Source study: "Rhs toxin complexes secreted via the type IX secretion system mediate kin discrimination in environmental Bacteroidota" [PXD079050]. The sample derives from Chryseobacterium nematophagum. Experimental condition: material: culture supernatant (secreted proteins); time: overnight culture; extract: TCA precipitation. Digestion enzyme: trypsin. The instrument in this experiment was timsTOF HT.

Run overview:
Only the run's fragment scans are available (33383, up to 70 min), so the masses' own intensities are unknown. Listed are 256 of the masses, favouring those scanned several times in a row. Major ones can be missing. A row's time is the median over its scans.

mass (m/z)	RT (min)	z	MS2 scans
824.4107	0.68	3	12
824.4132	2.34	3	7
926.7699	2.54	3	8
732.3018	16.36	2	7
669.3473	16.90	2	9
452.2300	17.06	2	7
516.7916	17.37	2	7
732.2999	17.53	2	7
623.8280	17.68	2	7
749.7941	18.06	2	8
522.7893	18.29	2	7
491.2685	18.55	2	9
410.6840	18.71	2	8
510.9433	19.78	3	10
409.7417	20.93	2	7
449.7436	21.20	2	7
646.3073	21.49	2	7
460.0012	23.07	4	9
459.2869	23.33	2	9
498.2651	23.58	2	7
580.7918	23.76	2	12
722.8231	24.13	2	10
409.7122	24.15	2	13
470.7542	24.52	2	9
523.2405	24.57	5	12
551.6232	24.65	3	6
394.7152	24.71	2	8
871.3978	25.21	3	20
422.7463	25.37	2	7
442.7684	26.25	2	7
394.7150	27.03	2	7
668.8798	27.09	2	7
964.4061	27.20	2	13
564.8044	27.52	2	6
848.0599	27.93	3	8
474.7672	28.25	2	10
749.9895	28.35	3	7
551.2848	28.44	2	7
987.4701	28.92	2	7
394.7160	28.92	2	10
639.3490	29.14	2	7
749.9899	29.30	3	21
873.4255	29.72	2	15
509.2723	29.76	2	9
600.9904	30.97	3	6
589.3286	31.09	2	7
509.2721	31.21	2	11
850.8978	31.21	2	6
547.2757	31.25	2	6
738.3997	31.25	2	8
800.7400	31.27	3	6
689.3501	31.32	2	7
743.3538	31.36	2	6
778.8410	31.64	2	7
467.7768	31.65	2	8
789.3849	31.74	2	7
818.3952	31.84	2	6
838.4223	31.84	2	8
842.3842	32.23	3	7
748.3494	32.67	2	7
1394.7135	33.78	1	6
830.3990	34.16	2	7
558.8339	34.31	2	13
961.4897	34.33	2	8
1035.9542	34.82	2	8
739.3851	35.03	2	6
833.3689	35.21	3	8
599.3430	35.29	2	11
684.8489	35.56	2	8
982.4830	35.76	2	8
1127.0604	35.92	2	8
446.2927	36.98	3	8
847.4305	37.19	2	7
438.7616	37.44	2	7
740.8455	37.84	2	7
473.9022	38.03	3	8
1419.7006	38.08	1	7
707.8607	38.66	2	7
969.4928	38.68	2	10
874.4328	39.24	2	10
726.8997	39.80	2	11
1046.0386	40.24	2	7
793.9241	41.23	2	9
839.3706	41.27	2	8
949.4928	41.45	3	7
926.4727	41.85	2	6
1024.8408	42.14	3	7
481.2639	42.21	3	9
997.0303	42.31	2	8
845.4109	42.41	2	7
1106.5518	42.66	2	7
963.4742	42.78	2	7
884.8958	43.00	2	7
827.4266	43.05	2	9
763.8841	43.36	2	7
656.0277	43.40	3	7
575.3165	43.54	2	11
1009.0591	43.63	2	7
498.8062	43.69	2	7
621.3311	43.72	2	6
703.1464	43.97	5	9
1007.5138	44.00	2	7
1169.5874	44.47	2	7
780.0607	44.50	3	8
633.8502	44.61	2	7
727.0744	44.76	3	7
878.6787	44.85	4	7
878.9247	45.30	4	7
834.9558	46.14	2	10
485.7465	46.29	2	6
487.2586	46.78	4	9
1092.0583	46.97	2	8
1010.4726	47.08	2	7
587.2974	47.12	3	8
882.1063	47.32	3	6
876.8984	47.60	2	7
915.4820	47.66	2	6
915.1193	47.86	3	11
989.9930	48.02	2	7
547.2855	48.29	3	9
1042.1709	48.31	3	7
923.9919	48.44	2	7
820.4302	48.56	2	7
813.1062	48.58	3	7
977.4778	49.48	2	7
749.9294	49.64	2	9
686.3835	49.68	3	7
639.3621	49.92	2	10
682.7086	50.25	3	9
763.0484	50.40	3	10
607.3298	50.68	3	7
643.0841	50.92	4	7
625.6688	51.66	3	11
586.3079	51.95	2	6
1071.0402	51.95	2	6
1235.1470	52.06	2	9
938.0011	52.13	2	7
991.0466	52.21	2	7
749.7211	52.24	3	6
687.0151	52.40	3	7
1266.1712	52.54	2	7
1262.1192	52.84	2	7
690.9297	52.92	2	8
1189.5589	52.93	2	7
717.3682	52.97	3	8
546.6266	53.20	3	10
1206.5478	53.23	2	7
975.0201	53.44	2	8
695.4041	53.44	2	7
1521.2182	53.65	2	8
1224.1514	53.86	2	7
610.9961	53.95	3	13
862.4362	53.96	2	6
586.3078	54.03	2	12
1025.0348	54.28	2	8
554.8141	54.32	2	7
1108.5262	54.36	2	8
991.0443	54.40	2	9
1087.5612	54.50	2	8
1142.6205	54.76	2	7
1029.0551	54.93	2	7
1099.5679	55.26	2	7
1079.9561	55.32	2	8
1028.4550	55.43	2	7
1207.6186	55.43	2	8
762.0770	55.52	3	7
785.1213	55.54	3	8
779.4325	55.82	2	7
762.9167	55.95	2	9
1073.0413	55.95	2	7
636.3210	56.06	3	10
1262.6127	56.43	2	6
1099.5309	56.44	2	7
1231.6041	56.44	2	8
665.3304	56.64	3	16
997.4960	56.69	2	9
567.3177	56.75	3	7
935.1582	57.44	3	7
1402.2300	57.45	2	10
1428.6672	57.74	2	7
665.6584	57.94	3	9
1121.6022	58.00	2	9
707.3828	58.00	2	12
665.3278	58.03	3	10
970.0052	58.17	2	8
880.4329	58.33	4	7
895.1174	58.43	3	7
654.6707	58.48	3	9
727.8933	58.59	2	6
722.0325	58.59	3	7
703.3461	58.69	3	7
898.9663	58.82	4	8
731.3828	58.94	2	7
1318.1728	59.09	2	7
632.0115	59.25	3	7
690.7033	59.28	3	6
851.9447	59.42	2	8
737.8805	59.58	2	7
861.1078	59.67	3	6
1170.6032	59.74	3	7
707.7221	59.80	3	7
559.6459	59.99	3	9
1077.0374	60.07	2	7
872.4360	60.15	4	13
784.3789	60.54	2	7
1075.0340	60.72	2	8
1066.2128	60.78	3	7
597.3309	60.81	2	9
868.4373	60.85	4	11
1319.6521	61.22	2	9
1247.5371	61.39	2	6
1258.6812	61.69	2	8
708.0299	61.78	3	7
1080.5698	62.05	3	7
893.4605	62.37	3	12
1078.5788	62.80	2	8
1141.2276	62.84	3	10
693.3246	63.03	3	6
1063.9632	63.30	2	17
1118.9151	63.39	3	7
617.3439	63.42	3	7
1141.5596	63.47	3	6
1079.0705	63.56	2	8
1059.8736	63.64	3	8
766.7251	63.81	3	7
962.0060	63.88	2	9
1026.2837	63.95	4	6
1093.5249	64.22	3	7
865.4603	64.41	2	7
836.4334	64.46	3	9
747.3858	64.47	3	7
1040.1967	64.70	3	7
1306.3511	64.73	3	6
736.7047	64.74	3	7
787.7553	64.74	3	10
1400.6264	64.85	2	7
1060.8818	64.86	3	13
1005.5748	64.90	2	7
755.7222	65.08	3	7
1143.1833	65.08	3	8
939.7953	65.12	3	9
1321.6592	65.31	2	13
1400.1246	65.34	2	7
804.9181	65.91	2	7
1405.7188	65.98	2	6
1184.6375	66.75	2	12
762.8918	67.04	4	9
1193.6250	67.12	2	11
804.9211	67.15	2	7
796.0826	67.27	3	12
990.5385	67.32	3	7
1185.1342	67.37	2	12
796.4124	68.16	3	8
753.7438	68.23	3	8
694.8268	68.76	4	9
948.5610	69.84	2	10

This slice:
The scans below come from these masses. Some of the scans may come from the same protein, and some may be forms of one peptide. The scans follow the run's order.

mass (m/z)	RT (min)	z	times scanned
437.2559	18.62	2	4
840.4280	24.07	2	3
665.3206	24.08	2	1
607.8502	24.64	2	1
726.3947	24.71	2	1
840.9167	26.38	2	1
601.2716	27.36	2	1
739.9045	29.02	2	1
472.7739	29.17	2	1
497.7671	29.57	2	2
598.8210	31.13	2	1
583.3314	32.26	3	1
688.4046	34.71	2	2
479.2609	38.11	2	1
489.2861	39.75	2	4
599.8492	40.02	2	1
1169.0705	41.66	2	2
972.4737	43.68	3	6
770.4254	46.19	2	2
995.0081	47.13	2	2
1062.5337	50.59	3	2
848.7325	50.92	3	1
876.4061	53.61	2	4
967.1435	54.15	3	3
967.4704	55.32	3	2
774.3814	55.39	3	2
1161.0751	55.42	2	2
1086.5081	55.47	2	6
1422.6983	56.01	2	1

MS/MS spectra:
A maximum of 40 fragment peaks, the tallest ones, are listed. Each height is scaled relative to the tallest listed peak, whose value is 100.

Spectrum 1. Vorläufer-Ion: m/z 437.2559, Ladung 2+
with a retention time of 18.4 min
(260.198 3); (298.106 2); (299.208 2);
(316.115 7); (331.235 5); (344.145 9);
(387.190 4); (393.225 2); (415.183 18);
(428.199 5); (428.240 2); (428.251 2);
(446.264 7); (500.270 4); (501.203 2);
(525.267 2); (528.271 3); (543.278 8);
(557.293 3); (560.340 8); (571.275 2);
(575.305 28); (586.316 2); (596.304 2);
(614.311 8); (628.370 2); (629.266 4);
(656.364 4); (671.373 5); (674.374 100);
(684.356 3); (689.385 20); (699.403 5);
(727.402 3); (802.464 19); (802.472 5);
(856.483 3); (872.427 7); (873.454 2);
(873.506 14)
Suggested sequence: AKVEDAIK (very high, 99%)
Source protein: Dipeptidyl-peptidase (D1632_02590, A0A3M7LFP6)
Interpreted peaks:
y2: 260.198
internal EDA-H2O: 298.106
b3: 299.208
internal EDA: 316.115
y3: 331.235
internal VED: 344.145
y7-NH3++: 393.225
internal VEDA: 415.183
b4: 428.251
y4: 446.264
b5-H2O: 525.267
b5: 543.278
y5-H2O: 557.293
y5: 575.305
b6-H2O: 596.304
b6: 614.311
y6-H2O: 656.364
y6: 674.374
a7: 699.403
b7: 727.402
y7: 802.464
precursor: 873.506

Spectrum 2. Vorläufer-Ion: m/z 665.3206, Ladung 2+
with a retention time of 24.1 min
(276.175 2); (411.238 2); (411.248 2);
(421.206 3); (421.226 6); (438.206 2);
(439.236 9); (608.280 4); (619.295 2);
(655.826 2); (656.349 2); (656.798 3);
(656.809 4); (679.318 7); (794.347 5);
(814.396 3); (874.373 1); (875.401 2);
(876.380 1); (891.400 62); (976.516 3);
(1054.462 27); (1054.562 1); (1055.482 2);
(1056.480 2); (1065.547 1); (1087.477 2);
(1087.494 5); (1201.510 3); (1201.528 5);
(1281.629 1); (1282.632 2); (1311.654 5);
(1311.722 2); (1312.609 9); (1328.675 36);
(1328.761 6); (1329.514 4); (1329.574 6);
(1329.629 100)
Suggested sequence: KFYPDANSTMR (very high, 99%)
Source protein: Dipeptidyl-peptidase (D1632_02590, A0A3M7LFP6)
Interpreted peaks:
b2: 276.175
a3: 411.238
b3-H2O: 421.226
b3: 439.236
y5: 608.280
precursor-NH3++: 656.798
y6: 679.318
y7: 794.347
y8-NH3: 874.373
y8: 891.400
y9: 1054.462
y10: 1201.528
precursor: 1329.629

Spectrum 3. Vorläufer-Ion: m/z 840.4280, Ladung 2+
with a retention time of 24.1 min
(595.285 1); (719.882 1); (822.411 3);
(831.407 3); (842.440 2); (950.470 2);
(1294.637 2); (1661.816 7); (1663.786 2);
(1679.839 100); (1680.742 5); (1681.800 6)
Suggested sequence: NGTITDKQNIEAGYR (high, 90%)
Source protein: Dipeptidyl-peptidase (D1632_02590, A0A3M7LFP6)
Interpreted peaks:
y5: 595.285
y7: 822.411
precursor-H2O++: 831.407
y8: 950.470
y11: 1294.637
precursor: 1679.839

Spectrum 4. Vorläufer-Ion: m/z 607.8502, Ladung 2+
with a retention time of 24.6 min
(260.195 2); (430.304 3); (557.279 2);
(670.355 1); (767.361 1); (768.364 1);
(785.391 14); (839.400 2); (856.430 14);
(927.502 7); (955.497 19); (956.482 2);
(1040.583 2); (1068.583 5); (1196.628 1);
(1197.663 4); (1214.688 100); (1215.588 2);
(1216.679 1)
Suggested sequence: NRQGTIDAVIK (very high, 99%)
Source protein: Dipeptidyl-peptidase (D1632_02590, A0A3M7LFP6)
Interpreted peaks:
y2: 260.195
y4: 430.304
b5: 557.279
b7-NH3: 768.364
b7: 785.391
b8-NH3: 839.400
b8: 856.430
a9: 927.502
b9: 955.497
a10: 1040.583
b10: 1068.583
precursor: 1214.688

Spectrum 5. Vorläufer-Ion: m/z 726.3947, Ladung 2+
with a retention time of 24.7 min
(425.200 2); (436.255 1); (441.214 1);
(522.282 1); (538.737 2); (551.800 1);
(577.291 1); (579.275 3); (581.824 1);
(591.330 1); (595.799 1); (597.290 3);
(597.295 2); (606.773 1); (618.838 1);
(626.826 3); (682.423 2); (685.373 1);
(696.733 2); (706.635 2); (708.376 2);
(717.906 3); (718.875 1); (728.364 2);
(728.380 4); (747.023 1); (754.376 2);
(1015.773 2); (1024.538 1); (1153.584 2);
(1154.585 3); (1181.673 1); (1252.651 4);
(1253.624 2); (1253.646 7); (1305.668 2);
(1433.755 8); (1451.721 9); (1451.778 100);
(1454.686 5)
Compared with scan 1, the neutral mass is about 578.28 Da heavier. Moved by the same mass: that scan's b7 to 1305.668 (b12 here), y4 to 1024.538 (y9 here), y5 to 1153.584 (y10 here), y6 to 1252.651 (y11 here).
Suggested sequence: AKVEDAIKTAYDK (high, 90%)
Source protein: Dipeptidyl-peptidase (D1632_02590, A0A3M7LFP6)
Interpreted peaks:
y3: 425.200
y10++: 577.291
y5-H2O: 579.275
y5: 597.290
y11++: 626.826
y9: 1024.538
y10: 1153.584
y10 M+1: 1154.585
y11: 1252.651
b12: 1305.668
precursor: 1451.778

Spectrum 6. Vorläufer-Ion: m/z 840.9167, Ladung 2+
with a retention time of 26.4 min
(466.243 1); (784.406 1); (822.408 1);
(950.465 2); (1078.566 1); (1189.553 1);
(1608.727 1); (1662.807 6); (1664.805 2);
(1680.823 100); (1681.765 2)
Suggested sequence: N(+0.98)GTITDKQNIEAGYR (moderate, 80%); another sequence or form (very low, 20%)
Source protein: Dipeptidyl-peptidase (D1632_02590, A0A3M7LFP6), if the peptide is right
Interpreted peaks:
y4: 466.243
y7: 822.408
y8: 950.465
y9: 1078.566
precursor: 1680.823

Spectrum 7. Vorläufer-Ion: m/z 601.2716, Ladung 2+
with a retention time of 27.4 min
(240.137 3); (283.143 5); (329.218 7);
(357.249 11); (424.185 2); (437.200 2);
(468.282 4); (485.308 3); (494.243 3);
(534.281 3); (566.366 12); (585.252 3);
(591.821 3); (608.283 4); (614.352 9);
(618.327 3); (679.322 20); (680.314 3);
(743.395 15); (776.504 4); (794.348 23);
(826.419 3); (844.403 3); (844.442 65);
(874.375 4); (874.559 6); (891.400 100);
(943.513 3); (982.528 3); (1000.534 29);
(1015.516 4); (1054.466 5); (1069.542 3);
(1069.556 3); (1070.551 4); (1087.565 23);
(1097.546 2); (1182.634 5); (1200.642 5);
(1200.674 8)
Relative to scan 2, this peptide measures about 128.10 Da lighter. The peaks in common include that scan's y5, y6, y7, y8 and y9.
Suggested sequence: FYPDANSTMR (very high, 99%)
Source protein: Dipeptidyl-peptidase (D1632_02590, A0A3M7LFP6)
Interpreted peaks:
a2: 283.143
y8-H2O++: 437.200
y4: 494.243
y5: 608.283
y6: 679.322
y7: 794.348
y8-NH3: 874.375
y8: 891.400
y9: 1054.466

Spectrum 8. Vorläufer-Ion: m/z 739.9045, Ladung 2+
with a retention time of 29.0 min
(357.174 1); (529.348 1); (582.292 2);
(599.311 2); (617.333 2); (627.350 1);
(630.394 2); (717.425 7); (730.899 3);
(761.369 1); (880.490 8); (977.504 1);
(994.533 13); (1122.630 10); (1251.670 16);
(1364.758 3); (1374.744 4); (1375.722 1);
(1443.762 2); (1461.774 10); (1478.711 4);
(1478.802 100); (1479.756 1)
Suggested sequence: NIEKNYSTQLLR (very high, 99%)
Source protein: Dipeptidyl-peptidase (D1632_02590, A0A3M7LFP6)
Interpreted peaks:
b3: 357.174
y4: 529.348
b5-NH3: 582.292
b5: 599.311
y10-H2O++: 617.333
y5: 630.394
y6: 717.425
precursor-H2O++: 730.899
y7: 880.490
y8-NH3: 977.504
y8: 994.533
y9: 1122.630
y10: 1251.670
y11: 1364.758
precursor: 1478.802

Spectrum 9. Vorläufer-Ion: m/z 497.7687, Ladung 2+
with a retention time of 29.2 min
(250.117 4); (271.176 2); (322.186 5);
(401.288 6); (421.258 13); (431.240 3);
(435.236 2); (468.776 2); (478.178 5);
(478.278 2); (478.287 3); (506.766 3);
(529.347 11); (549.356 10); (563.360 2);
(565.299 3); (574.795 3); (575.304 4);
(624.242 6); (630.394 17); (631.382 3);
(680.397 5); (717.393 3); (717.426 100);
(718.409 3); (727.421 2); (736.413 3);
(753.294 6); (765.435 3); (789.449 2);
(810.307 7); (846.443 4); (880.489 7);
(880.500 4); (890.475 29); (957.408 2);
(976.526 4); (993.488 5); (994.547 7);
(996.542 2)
Compared with scan 8, this peptide measures about 484.27 Da lighter. The peaks in common include that scan's y4, y5, y6 and y7.
Suggested sequence: NYSTQLLR (very high, 99%)
Source protein: Dipeptidyl-peptidase (D1632_02590, A0A3M7LFP6)
Interpreted peaks:
a2: 250.117
y2-NH3: 271.176
y3: 401.288
y4: 529.347
y5: 630.394
y6: 717.426
y7: 880.489

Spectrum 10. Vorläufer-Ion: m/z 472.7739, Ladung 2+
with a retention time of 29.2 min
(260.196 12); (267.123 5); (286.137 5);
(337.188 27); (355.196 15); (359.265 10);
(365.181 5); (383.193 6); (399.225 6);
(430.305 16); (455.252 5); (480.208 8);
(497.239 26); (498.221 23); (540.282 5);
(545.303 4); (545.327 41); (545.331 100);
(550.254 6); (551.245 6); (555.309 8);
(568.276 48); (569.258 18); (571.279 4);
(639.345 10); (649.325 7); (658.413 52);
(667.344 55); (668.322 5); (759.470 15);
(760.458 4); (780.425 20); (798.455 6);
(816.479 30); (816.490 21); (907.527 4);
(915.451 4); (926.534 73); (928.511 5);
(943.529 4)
Suggested sequence: QGTIDAVIK (very high, 99%)
Source protein: Dipeptidyl-peptidase (D1632_02590, A0A3M7LFP6)
Interpreted peaks:
y2: 260.196
internal DAV: 286.137
y3: 359.265
b4-NH3: 383.193
internal IDAV: 399.225
y4: 430.305
b5-H2O: 497.239
b5-NH3: 498.221
y5: 545.331
b6-H2O: 568.276
b6-NH3: 569.258
y6: 658.413
b7-H2O: 667.344
b7-NH3: 668.322
y7: 759.470
b8-H2O: 780.425
y8: 816.479

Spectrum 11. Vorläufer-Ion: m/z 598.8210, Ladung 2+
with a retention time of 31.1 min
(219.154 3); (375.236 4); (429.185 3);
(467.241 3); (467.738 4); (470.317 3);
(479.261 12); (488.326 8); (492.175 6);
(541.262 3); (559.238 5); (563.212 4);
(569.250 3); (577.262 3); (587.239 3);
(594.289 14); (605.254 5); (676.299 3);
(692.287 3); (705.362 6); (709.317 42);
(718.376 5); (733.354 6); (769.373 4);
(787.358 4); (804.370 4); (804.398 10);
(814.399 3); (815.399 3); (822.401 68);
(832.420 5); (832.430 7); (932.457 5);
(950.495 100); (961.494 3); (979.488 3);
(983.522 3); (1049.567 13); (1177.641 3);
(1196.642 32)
Suggested sequence: FVKIDDNFAK (very high, 99%)
Source protein: Dipeptidyl-peptidase (D1632_02590, A0A3M7LFP6)
Interpreted peaks:
b3: 375.236
y8-NH3++: 467.241
b4-H2O: 470.317
y4: 479.261
b4: 488.326
internal DDNF: 492.175
y5-NH3: 577.262
y5: 594.289
y6-NH3: 692.287
y6: 709.317
b6: 718.376
b7-NH3: 815.399
y7: 822.401
b7: 832.420
y8: 950.495
b8: 979.488
y9: 1049.567

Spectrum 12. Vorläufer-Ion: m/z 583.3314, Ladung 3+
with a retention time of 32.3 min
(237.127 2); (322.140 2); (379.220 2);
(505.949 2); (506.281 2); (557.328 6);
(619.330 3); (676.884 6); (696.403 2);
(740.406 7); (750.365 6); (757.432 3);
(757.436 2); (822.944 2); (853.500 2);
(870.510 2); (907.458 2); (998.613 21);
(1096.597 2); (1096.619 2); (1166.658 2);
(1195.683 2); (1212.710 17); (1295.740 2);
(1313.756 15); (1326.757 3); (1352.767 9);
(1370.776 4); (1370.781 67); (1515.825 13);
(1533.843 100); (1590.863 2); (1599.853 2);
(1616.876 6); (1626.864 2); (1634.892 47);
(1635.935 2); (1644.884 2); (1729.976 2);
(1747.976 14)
Suggested sequence: LTYGTVDKLPIRTDR (very high, 99%)
Source protein: Dipeptidyl-peptidase (D1632_02590, A0A3M7LFP6)
Interpreted peaks:
internal TYG: 322.140
y6++: 379.220
y9++: 557.328
y12-H2O++: 676.884
y6-NH3: 740.406
b7: 750.365
y6: 757.432
y7: 870.510
y8: 998.613
y9-NH3: 1096.619
y10-NH3: 1195.683
y10: 1212.710
y11-H2O: 1295.740
y11: 1313.756
y12-H2O: 1352.767
y12: 1370.776
y13-H2O: 1515.825
y13: 1533.843
y14-H2O: 1616.876
y14: 1634.892
precursor: 1747.976

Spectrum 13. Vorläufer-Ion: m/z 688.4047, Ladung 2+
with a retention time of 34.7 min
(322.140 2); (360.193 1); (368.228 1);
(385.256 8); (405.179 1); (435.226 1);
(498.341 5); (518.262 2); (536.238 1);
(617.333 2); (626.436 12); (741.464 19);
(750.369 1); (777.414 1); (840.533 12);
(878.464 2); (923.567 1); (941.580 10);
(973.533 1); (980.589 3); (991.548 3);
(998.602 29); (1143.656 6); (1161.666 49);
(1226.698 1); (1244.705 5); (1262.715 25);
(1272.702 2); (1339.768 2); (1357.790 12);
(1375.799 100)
Against scan 12, this peptide measures about 372.18 Da lighter. Recurring here: that scan's b7. Shifted by that mass: scan 12's y6 to 385.256 (y3 here), y7 to 498.341 (y4 here), y8 to 626.436 (y5 here), y10 to 840.533 (y7 here), y11 to 941.580 (y8 here).
Suggested sequence: LTYGTVDKLPIR (very high, 99%)
Source protein: Dipeptidyl-peptidase (D1632_02590, A0A3M7LFP6)
Interpreted peaks:
internal TYG: 322.140
b3-H2O: 360.193
y3-NH3: 368.228
y3: 385.256
b4: 435.226
y4: 498.341
b5-H2O: 518.262
b6-H2O: 617.333
y5: 626.436
y6: 741.464
b7: 750.369
y7: 840.533
b8: 878.464
y8-H2O: 923.567
y8: 941.580
b9-H2O: 973.533
y9-H2O: 980.589
b9: 991.548
y9: 998.602
y10-H2O: 1143.656
y10: 1161.666
y11-H2O: 1244.705
y11: 1262.715
precursor: 1375.799

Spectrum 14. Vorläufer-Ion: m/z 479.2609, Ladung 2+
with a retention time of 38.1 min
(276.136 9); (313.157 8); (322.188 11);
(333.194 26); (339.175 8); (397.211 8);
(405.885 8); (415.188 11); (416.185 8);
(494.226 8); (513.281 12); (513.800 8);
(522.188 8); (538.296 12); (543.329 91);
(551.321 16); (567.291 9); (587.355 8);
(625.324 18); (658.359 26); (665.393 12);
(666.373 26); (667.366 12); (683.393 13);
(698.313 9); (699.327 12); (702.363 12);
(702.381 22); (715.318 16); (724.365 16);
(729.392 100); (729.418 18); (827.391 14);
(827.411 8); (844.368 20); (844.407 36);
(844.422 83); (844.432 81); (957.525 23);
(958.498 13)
Suggested sequence: LDADPLWK (very high, 99%)
Source protein: Dipeptidyl-peptidase (D1632_02590, A0A3M7LFP6)
Interpreted peaks:
y2: 333.194
internal ADPL: 397.211
b4: 415.188
b5-H2O: 494.226
y4: 543.329
b6: 625.324
y5: 658.359
y6: 729.392
y7-NH3: 827.391
y7: 844.422

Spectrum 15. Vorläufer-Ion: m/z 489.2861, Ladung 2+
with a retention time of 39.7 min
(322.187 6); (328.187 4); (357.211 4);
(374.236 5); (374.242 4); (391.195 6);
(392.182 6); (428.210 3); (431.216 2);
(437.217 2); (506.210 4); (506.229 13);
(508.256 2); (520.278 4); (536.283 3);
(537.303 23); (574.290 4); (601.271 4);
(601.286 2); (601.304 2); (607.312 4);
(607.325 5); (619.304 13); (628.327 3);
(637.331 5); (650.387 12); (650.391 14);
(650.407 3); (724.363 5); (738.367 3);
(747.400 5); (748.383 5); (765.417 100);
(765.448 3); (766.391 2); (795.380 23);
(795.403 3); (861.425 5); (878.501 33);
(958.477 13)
Suggested sequence: VIDLYNLK (very high, 99%)
Source protein: Dipeptidyl-peptidase (D1632_02590, A0A3M7LFP6)
Interpreted peaks:
b3: 328.187
y3-NH3: 357.211
y3: 374.242
internal DLY: 392.182
internal DLYN: 506.229
y4-NH3: 520.278
y4: 537.303
y5: 650.387
y6-H2O: 747.400
y6-NH3: 748.383
y6: 765.417
y7: 878.501

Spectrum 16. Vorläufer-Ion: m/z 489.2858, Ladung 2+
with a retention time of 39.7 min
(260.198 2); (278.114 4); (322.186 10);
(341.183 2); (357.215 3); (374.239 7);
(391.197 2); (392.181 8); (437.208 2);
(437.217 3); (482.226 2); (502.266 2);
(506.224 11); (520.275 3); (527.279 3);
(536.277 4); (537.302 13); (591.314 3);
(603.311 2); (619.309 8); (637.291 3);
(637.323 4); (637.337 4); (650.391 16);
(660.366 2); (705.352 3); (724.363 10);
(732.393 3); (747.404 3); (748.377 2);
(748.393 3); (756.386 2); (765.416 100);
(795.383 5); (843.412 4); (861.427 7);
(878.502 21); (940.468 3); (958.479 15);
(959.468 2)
The same precursor as scan 15 and at about the same time. Shared peaks include scan 15's y3, y4, y5, y6 and y7.
Suggested sequence: VIDLYNLK (very high, 99%)
Source protein: Dipeptidyl-peptidase (D1632_02590, A0A3M7LFP6)
Interpreted peaks:
y2: 260.198
internal YN: 278.114
y3-NH3: 357.215
y3: 374.239
internal LYN: 391.197
internal DLY: 392.181
internal DLYN: 506.224
y4-NH3: 520.275
y4: 537.302
y5: 650.391
y6-H2O: 747.404
y6-NH3: 748.393
y6: 765.416
y7: 878.502

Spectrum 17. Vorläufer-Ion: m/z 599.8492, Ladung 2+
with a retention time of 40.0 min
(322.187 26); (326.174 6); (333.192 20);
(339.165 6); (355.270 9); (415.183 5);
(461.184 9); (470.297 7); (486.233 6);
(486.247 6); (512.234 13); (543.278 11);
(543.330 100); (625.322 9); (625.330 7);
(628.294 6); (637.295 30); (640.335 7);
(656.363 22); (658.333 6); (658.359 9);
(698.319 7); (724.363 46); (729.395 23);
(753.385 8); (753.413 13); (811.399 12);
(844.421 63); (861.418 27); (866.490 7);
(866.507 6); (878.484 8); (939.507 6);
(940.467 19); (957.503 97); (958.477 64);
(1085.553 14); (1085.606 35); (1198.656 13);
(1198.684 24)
Compared with scan 14, this peptide measures about 241.18 Da heavier. The peaks in common include that scan's y2, y4, y5, y6 and y7. Moved by the same mass: that scan's b4 to 656.363 (b6 here), b6 to 866.490 (b8 here).
Suggested sequence: LKLDADPLWK (very high, 99%)
Source protein: Dipeptidyl-peptidase (D1632_02590, A0A3M7LFP6)
Interpreted peaks:
internal DPL: 326.174
y2: 333.192
b3: 355.270
internal LDAD: 415.183
b4: 470.297
y4: 543.330
b6: 656.363
y5: 658.359
y6: 729.395
b7: 753.413
y7: 844.421
b8: 866.490
y8-NH3: 940.467
y8: 957.503
y9: 1085.606
precursor: 1198.684

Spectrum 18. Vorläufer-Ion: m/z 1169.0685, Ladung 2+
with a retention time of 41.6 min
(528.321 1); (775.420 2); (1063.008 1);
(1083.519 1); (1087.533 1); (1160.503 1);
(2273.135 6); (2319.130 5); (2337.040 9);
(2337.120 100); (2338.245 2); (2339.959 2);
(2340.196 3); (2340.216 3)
Suggested sequence: INTNLEGEM(+15.99)LNSMVHLYQSK (very low, 30%); INTNLEGEMLNSM(+15.99)VHLYQSK (very low, 25%); another sequence or form (low, 45%)
The fragments leave the site open.
Source protein: Dipeptidyl-peptidase (D1632_02590, A0A3M7LFP6), if the peptide is right
Interpreted peaks for the leading candidate:
y6: 775.420
precursor: 2337.120

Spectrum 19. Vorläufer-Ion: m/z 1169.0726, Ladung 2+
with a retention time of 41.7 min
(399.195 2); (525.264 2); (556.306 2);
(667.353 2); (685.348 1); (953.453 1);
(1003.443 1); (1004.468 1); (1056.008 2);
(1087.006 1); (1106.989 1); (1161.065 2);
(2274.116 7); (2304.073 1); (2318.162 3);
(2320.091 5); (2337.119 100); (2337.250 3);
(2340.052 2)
Suggested sequence: INTNLEGEM(+15.99)LNSMVHLYQSK (very low, 30%); INTNLEGEMLNSM(+15.99)VHLYQSK (very low, 30%); another sequence or form (low, 40%)
The fragments leave the site open.
Source protein: Dipeptidyl-peptidase (D1632_02590, A0A3M7LFP6), if the peptide is right
Interpreted peaks for the leading candidate:
y4: 525.264
b5: 556.306
b6-H2O: 667.353
b6: 685.348
b19-H2O++: 1087.006
precursor: 2337.119

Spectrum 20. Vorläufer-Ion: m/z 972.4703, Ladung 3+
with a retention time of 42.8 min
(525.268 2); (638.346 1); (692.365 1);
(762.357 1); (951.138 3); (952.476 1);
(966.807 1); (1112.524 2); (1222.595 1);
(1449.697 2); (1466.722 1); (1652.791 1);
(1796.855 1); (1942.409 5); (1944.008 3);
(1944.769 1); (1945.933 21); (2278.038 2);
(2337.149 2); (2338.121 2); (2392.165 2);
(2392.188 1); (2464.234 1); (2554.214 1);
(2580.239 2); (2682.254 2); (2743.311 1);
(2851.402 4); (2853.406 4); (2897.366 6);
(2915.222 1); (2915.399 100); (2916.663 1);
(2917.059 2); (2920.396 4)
Suggested sequence: TAYDKINTNLEGEMLNSM(+15.99)VHLYQSK (high, 85%); another sequence or form (very low, 15%)
Source protein: Dipeptidyl-peptidase (D1632_02590, A0A3M7LFP6)
Interpreted peaks:
y4: 525.268
y5: 638.346
b6: 692.365
precursor-CH4SO+++: 951.138
precursor-NH3+++: 966.807
y19++: 1112.524
y10: 1222.595
b13: 1449.697
y12: 1466.722
y14: 1652.791
b20: 2278.038
y20: 2337.149
b22: 2554.214
y22: 2580.239
b23: 2682.254
y23: 2743.311
precursor: 2915.399

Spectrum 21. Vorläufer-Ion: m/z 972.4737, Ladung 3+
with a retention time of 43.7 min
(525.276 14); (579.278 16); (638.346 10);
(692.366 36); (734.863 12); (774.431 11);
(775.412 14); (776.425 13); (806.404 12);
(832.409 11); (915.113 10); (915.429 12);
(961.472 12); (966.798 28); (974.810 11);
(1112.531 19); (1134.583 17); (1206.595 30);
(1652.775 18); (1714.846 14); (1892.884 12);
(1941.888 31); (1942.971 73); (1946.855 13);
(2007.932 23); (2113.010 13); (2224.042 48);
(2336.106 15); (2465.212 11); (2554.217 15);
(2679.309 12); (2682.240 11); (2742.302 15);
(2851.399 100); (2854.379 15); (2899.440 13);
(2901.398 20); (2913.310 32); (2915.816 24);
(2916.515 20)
The same precursor as scan 20. A modification may sit on another residue here, which would move the fragments between the two sites. Recurring here: scan 20's b6, b22, b23, y4, y5, y14 and y19++.
Suggested sequence: TAYDKINTNLEGEM(+15.99)LNSMVHLYQSK (very high, 98%)
Source protein: Dipeptidyl-peptidase (D1632_02590, A0A3M7LFP6)
Interpreted peaks:
y4: 525.276
b5: 579.278
y5: 638.346
b6: 692.366
y6: 775.412
b7: 806.404
y23+++: 915.113
precursor-NH3+++: 966.798
y19++: 1112.531
b10: 1134.583
y10: 1206.595
y14: 1652.775
b17-H2O: 1892.884
y19: 2224.042
y21: 2465.212
b22: 2554.217
y23-CH4SO: 2679.309
b23: 2682.240

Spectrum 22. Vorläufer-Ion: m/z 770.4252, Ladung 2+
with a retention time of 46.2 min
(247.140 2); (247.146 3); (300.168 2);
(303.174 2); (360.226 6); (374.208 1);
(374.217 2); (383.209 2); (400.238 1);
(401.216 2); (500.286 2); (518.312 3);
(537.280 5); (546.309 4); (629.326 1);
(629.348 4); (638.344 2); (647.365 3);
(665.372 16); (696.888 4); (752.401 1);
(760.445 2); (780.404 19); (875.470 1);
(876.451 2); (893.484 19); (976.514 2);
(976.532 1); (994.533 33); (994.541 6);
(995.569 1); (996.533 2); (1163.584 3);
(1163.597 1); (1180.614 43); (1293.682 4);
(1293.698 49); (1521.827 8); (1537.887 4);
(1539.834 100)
Suggested sequence: FVLWTIDKYAGAR (very high, 99%)
Source protein: Dipeptidyl-peptidase (D1632_02590, A0A3M7LFP6)
Interpreted peaks:
b2: 247.146
y3: 303.174
b3: 360.226
y4: 374.217
internal VLWT: 500.286
a4: 518.312
y5: 537.280
b4: 546.309
b5-H2O: 629.348
y11-H2O++: 638.344
b5: 647.365
y6: 665.372
y12++: 696.888
b6: 760.445
y7: 780.404
b7: 875.470
y8-NH3: 876.451
y8: 893.484
y9-H2O: 976.514
y9: 994.533
y10-NH3: 1163.584
y10: 1180.614
y11: 1293.698
precursor: 1539.834

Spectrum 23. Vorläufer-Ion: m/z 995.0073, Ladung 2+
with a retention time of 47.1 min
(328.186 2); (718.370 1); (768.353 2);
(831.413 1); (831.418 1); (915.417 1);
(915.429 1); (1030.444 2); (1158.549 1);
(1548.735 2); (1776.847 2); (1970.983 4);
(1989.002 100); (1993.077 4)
Relative to scan 15, this peptide measures about 1011.44 Da heavier. Recurring here: scan 15's b3. Shifted by that mass: scan 15's y4 to 1548.735 (y13 here), y6 to 1776.847 (y15 here).
Suggested sequence: VIDLYNLKDFGQYADSK (high, 90%)
Source protein: Dipeptidyl-peptidase (D1632_02590, A0A3M7LFP6)
Interpreted peaks:
b3: 328.186
b6: 718.370
y7: 768.353
y14++: 831.413
y8: 915.417
y9: 1030.444
y10: 1158.549
y13: 1548.735
y15: 1776.847
precursor: 1989.002

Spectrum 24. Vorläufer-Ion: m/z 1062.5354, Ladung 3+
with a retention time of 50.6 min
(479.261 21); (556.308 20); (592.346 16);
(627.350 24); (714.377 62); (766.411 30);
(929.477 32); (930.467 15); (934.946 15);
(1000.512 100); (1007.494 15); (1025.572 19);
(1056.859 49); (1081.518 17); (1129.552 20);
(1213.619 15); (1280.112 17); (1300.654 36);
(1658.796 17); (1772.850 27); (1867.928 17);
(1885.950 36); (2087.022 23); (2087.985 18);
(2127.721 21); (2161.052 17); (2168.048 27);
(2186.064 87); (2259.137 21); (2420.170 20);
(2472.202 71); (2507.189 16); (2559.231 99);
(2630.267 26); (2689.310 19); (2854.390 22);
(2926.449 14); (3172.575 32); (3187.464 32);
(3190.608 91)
Suggested sequence: VNKDVASPTIM(+15.99)GLDSNNLSNVAYSSIFANK (very high, 99%)
Source protein: Dipeptidyl-peptidase (D1632_02590, A0A3M7LFP6)
Interpreted peaks:
y4: 479.261
b5: 556.308
y5: 592.346
b6: 627.350
b7: 714.377
y7: 766.411
y8: 929.477
b18-NH3++: 934.946
y9: 1000.512
y19++: 1007.494
b10: 1025.572
precursor-NH3+++: 1056.859
y11: 1213.619
y24++: 1280.112
y12: 1300.654
b16: 1658.796
b17: 1772.850
b18-H2O: 1867.928
b18: 1885.950
b20: 2087.022
y20: 2161.052
b21-H2O: 2168.048
b21: 2186.064
b23: 2420.170
y23: 2472.202
b24: 2507.189
y24: 2559.231
y25: 2630.267
b26-H2O: 2689.310
b27: 2854.390

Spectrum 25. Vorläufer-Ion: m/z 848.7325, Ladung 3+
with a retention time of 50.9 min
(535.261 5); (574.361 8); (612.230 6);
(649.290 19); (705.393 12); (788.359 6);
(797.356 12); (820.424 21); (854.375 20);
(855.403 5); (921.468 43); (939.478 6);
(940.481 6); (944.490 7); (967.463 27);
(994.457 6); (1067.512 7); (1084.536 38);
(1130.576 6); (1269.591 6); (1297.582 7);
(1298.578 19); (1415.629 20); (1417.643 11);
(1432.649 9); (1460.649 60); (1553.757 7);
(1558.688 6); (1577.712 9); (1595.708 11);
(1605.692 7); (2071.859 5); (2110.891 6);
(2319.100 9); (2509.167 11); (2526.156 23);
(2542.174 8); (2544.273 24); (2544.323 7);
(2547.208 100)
Suggested sequence: TDRNYFGITDNYYTDMTGLVGK (high, 90%)
Source protein: Dipeptidyl-peptidase (D1632_02590, A0A3M7LFP6)
Interpreted peaks:
y6: 574.361
b11++: 649.290
y7: 705.393
b6: 797.356
y8: 820.424
b7: 854.375
y9: 921.468
b8: 967.463
y10-NH3: 1067.512
y10: 1084.536
a11: 1269.591
b11: 1297.582
a12: 1432.649
b12: 1460.649
y14: 1577.712
b13-H2O: 1605.692
b17: 2071.859
b18-H2O: 2110.891

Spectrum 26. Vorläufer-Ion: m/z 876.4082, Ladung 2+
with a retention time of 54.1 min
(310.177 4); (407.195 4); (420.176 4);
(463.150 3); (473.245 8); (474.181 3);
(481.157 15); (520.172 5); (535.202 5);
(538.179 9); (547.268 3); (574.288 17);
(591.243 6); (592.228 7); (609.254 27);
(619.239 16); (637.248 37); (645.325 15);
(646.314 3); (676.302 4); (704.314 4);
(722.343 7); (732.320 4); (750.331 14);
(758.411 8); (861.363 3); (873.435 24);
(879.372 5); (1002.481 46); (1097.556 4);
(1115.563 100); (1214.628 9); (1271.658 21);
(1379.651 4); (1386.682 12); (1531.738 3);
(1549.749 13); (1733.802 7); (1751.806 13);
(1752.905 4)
Suggested sequence: SDYDGVLEDIATYYK (very high, 99%)
Source protein: Dipeptidyl-peptidase (D1632_02590, A0A3M7LFP6)
Interpreted peaks:
y2: 310.177
b4-H2O: 463.150
y3: 473.245
b4: 481.157
b5-H2O: 520.172
b5: 538.179
y4: 574.288
a6: 609.254
b6-H2O: 619.239
b6: 637.248
y5: 645.325
b7-H2O: 732.320
b7: 750.331
y6: 758.411
b8-H2O: 861.363
y7: 873.435
b8: 879.372
y8: 1002.481
y9-H2O: 1097.556
y9: 1115.563
y10: 1214.628
y11: 1271.658
y12: 1386.682
y13-H2O: 1531.738
y13: 1549.749
precursor: 1751.806

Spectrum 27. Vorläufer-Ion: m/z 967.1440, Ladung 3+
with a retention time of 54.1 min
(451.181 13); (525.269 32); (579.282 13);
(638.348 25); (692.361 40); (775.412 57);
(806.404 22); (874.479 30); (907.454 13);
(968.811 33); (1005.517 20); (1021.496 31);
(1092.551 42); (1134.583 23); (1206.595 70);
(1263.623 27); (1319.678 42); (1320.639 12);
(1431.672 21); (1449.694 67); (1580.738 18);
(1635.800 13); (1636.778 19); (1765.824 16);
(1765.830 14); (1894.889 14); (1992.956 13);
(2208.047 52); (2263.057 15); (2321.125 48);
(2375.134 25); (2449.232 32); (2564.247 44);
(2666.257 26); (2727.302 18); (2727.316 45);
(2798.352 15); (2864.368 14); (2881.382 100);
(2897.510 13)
Compared with scan 20, the neutral mass is about 15.98 Da lighter. Recurring here: that scan's b6, b13, y4 and y5. Moved by the same mass: that scan's b23 to 2666.257, y10 to 1206.595, y14 to 1636.778, y20 to 2321.125, y22 to 2564.247.
Suggested sequence: TAYDKINTNLEGEMLNSMVHLYQSK (very high, 99%)
Source protein: Dipeptidyl-peptidase (D1632_02590, A0A3M7LFP6)
Interpreted peaks:
b4: 451.181
y4: 525.269
b5: 579.282
y5: 638.348
b6: 692.361
y6: 775.412
b7: 806.404
y7: 874.479
b8: 907.454
y8: 1005.517
b9: 1021.496
y9: 1092.551
b10: 1134.583
y10: 1206.595
b11: 1263.623
y11: 1319.678
b12: 1320.639
b13-H2O: 1431.672
b13: 1449.694
b14: 1580.738
y14: 1636.778
y15: 1765.824
b17: 1894.889
y17: 1992.956
y19: 2208.047
y20: 2321.125
b21: 2375.134
y21: 2449.232
y22: 2564.247
b23: 2666.257
y23: 2727.316
y24: 2798.352

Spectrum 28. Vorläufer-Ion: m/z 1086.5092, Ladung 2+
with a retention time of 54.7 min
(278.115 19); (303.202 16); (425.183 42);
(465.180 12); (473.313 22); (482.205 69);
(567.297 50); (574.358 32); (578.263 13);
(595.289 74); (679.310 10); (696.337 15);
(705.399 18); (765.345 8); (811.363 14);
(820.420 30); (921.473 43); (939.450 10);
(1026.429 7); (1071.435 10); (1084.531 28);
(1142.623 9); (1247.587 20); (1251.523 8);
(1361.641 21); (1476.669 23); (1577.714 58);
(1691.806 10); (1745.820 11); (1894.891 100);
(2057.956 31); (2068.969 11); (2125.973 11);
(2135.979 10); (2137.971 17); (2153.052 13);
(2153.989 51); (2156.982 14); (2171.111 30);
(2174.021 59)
Against scan 25, the neutral mass is about 372.17 Da lighter. Shared peaks include scan 25's y6, y7, y8, y9, y10 and y14. Shifted by that mass: scan 25's b6 to 425.183 (b3 here), b7 to 482.205 (b4 here), b8 to 595.289 (b5 here).
Suggested sequence: NYFGITDNYYTDMTGLVGK (very high, 99%)
Source protein: Dipeptidyl-peptidase (D1632_02590, A0A3M7LFP6)
Interpreted peaks:
b2: 278.115
y3: 303.202
b3: 425.183
b4-NH3: 465.180
y5: 473.313
b4: 482.205
a5: 567.297
y6: 574.358
b5-NH3: 578.263
b5: 595.289
b6-NH3: 679.310
b6: 696.337
y7: 705.399
b7: 811.363
y8: 820.420
y9: 921.473
b9-NH3: 1071.435
y10: 1084.531
y11: 1247.587
b10: 1251.523
y12: 1361.641
y13: 1476.669
y14: 1577.714
y17: 1894.891
y18: 2057.956

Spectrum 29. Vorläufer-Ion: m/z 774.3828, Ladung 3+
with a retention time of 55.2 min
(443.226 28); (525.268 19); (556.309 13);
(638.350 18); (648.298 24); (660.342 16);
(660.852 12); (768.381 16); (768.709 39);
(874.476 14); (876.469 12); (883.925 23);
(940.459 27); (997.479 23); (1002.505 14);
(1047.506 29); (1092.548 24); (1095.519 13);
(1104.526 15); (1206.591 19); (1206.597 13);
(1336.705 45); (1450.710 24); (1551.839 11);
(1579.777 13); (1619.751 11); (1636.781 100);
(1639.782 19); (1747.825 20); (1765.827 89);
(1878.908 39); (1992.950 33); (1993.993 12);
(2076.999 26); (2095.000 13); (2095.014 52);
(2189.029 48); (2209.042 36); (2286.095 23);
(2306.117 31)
Relative to scan 27, this peptide measures about 578.28 Da lighter. The peaks in common include that scan's y4, y5, y7, y9, y10, y14, y15 and y17. Moved by the same mass: that scan's b10 to 556.309 (b5 here).
Suggested sequence: INTNLEGEMLNSMVHLYQSK (very high, 99%)
Source protein: Dipeptidyl-peptidase (D1632_02590, A0A3M7LFP6)
Interpreted peaks:
b4: 443.226
y4: 525.268
b5: 556.309
y5: 638.350
y11++: 660.342
precursor-H2O+++: 768.381
precursor-NH3+++: 768.709
y7: 874.476
y18++: 1047.506
y9: 1092.548
y19-H2O++: 1095.519
y19++: 1104.526
y10: 1206.591
y12: 1450.710
y13: 1579.777
y14-NH3: 1619.751
y14: 1636.781
y15-H2O: 1747.825
y15: 1765.827
y16: 1878.908
y17: 1992.950

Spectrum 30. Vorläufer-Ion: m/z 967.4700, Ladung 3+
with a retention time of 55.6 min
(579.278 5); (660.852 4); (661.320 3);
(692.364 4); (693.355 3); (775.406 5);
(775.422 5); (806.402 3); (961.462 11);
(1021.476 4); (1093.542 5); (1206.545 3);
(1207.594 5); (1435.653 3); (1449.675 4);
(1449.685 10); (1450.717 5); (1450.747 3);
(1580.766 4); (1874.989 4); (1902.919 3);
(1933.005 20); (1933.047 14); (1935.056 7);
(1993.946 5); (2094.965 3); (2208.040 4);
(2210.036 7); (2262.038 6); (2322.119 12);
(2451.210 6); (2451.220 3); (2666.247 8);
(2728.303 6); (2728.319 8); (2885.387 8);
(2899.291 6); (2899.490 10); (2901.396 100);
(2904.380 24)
Suggested sequence: TAYDKINTNLEGEMLNSMVHLYQ(+0.98)SK (very low, 30%); TAYDKINTNLEGEMLN(+0.98)SMVHLYQSK (very low, 20%); another sequence or form (low, 50%)
The fragments leave the site open.
Source protein: Dipeptidyl-peptidase (D1632_02590, A0A3M7LFP6), if the peptide is right
Interpreted peaks for the leading candidate:
b5: 579.278
b6: 692.364
b7: 806.402
precursor-H2O+++: 961.462
b9: 1021.476
y9: 1093.542
y10: 1207.594
b13: 1449.685
y13: 1580.766
y17: 1993.946
y18: 2094.965
b20: 2262.038
y20: 2322.119
y23: 2728.303

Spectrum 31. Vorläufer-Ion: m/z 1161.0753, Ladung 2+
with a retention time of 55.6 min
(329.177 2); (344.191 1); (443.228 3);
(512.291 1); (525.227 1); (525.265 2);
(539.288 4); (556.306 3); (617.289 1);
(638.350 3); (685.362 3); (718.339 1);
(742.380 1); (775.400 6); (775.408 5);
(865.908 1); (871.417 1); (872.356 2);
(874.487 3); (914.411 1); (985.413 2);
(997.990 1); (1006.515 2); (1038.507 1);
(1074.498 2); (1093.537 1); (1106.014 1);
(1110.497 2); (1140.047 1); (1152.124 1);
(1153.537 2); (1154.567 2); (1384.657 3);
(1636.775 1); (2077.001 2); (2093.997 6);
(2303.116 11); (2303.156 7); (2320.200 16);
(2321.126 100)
Same neutral mass as scan 29, at another charge and at about the same time. Shared peaks include scan 29's b4, b5, y4, y5, y7 and y14.
Suggested sequence: INTNLEGEMLNSMVHLYQSK (very high, 99%)
Source protein: Dipeptidyl-peptidase (D1632_02590, A0A3M7LFP6)
Interpreted peaks:
b3: 329.177
y3-H2O: 344.191
b4: 443.228
y4: 525.265
b5-NH3: 539.288
b5: 556.306
y5: 638.350
b6: 685.362
b7: 742.380
y6: 775.408
b8: 871.417
y7: 874.487
b9-NH3: 985.413
y18-H2O++: 1038.507
y14: 1636.775
y18-NH3: 2077.001
y18: 2093.997
precursor: 2321.126

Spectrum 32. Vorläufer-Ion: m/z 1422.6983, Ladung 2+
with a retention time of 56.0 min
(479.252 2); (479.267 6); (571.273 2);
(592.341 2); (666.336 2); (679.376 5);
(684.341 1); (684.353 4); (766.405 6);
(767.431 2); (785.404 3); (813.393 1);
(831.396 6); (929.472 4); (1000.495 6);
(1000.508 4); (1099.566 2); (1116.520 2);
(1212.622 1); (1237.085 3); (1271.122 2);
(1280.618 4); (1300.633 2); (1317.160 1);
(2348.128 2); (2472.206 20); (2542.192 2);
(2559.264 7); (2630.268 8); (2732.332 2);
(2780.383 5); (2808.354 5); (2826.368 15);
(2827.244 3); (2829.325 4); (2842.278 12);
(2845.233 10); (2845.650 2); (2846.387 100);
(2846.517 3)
Compared with scan 24, this peptide measures about 341.20 Da lighter. The peaks in common include that scan's y5, y7, y8, y9, y12, y23, y24 and y25.
Suggested sequence: DVASPTIM(+15.99)GLDSNNLSNVAYSSIFANK (very high, 99%)
Source protein: Dipeptidyl-peptidase (D1632_02590, A0A3M7LFP6)
Interpreted peaks:
y4: 479.267
b6: 571.273
y5: 592.341
b7-H2O: 666.336
y6: 679.376
b7: 684.353
y7: 766.405
b8-H2O: 813.393
b8: 831.396
y8: 929.472
y9: 1000.508
y10: 1099.566
b11: 1116.520
y24-H2O++: 1271.122
y12: 1300.633
b23-H2O: 2348.128
y23: 2472.206
y24-NH3: 2542.192
y24: 2559.264
y25: 2630.268

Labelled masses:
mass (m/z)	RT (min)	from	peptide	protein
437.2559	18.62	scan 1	AKVEDAIK	Dipeptidyl-peptidase (A0A3M7LFP6)
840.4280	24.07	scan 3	NGTITDKQNIEAGYR	Dipeptidyl-peptidase (A0A3M7LFP6)
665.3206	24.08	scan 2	KFYPDANSTMR	Dipeptidyl-peptidase (A0A3M7LFP6)
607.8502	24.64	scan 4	NRQGTIDAVIK	Dipeptidyl-peptidase (A0A3M7LFP6)
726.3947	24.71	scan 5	AKVEDAIKTAYDK	Dipeptidyl-peptidase (A0A3M7LFP6)
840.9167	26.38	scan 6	N(+0.98)GTITDKQNIEAGYR (uncertain)	Dipeptidyl-peptidase (A0A3M7LFP6), if the peptide is right
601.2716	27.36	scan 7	FYPDANSTMR	Dipeptidyl-peptidase (A0A3M7LFP6)
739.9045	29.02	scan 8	NIEKNYSTQLLR	Dipeptidyl-peptidase (A0A3M7LFP6)
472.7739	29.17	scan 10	QGTIDAVIK	Dipeptidyl-peptidase (A0A3M7LFP6)
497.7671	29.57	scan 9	NYSTQLLR	Dipeptidyl-peptidase (A0A3M7LFP6)
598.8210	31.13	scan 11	FVKIDDNFAK	Dipeptidyl-peptidase (A0A3M7LFP6)
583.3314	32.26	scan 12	LTYGTVDKLPIRTDR	Dipeptidyl-peptidase (A0A3M7LFP6)
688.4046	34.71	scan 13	LTYGTVDKLPIR	Dipeptidyl-peptidase (A0A3M7LFP6)
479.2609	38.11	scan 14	LDADPLWK	Dipeptidyl-peptidase (A0A3M7LFP6)
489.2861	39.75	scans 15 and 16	VIDLYNLK	Dipeptidyl-peptidase (A0A3M7LFP6)
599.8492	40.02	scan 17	LKLDADPLWK	Dipeptidyl-peptidase (A0A3M7LFP6)
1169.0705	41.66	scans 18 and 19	INTNLEGEM(+15.99)LNSMVHLYQSK (only a guess)	Dipeptidyl-peptidase (A0A3M7LFP6), if the peptide is right
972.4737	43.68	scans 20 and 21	TAYDKINTNLEGEM(+15.99)LNSMVHLYQSK	Dipeptidyl-peptidase (A0A3M7LFP6)
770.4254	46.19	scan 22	FVLWTIDKYAGAR	Dipeptidyl-peptidase (A0A3M7LFP6)
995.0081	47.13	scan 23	VIDLYNLKDFGQYADSK	Dipeptidyl-peptidase (A0A3M7LFP6)
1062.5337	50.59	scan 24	VNKDVASPTIM(+15.99)GLDSNNLSNVAYSSIFANK	Dipeptidyl-peptidase (A0A3M7LFP6)
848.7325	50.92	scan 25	TDRNYFGITDNYYTDMTGLVGK	Dipeptidyl-peptidase (A0A3M7LFP6)
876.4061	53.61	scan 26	SDYDGVLEDIATYYK	Dipeptidyl-peptidase (A0A3M7LFP6)
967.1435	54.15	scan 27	TAYDKINTNLEGEMLNSMVHLYQSK	Dipeptidyl-peptidase (A0A3M7LFP6)
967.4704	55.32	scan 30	TAYDKINTNLEGEMLNSMVHLYQ(+0.98)SK (only a guess)	Dipeptidyl-peptidase (A0A3M7LFP6), if the peptide is right
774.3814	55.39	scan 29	INTNLEGEMLNSMVHLYQSK	Dipeptidyl-peptidase (A0A3M7LFP6)
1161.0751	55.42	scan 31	INTNLEGEMLNSMVHLYQSK	Dipeptidyl-peptidase (A0A3M7LFP6)
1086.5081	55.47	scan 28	NYFGITDNYYTDMTGLVGK	Dipeptidyl-peptidase (A0A3M7LFP6)
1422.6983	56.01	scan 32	DVASPTIM(+15.99)GLDSNNLSNVAYSSIFANK	Dipeptidyl-peptidase (A0A3M7LFP6)

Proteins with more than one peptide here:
- Scans 1, 2, 3, 4, 5, 7, 8, 9, 10, 11, 12, 13, 14, 15, 16, 17, 20, 21, 22, 23, 24, 25, 26, 27, 28, 29, 31 and 32: 24 peptides of Dipeptidyl-peptidase (D1632_02590, A0A3M7LFP6). These scans cover residues 330-355, 362-376, 382-393, 424-486, 499-508, 524-533, 550-594, 608-624 and 685-697 of its 733 residues. Scans 6, 18, 19 and 30 may belong here too.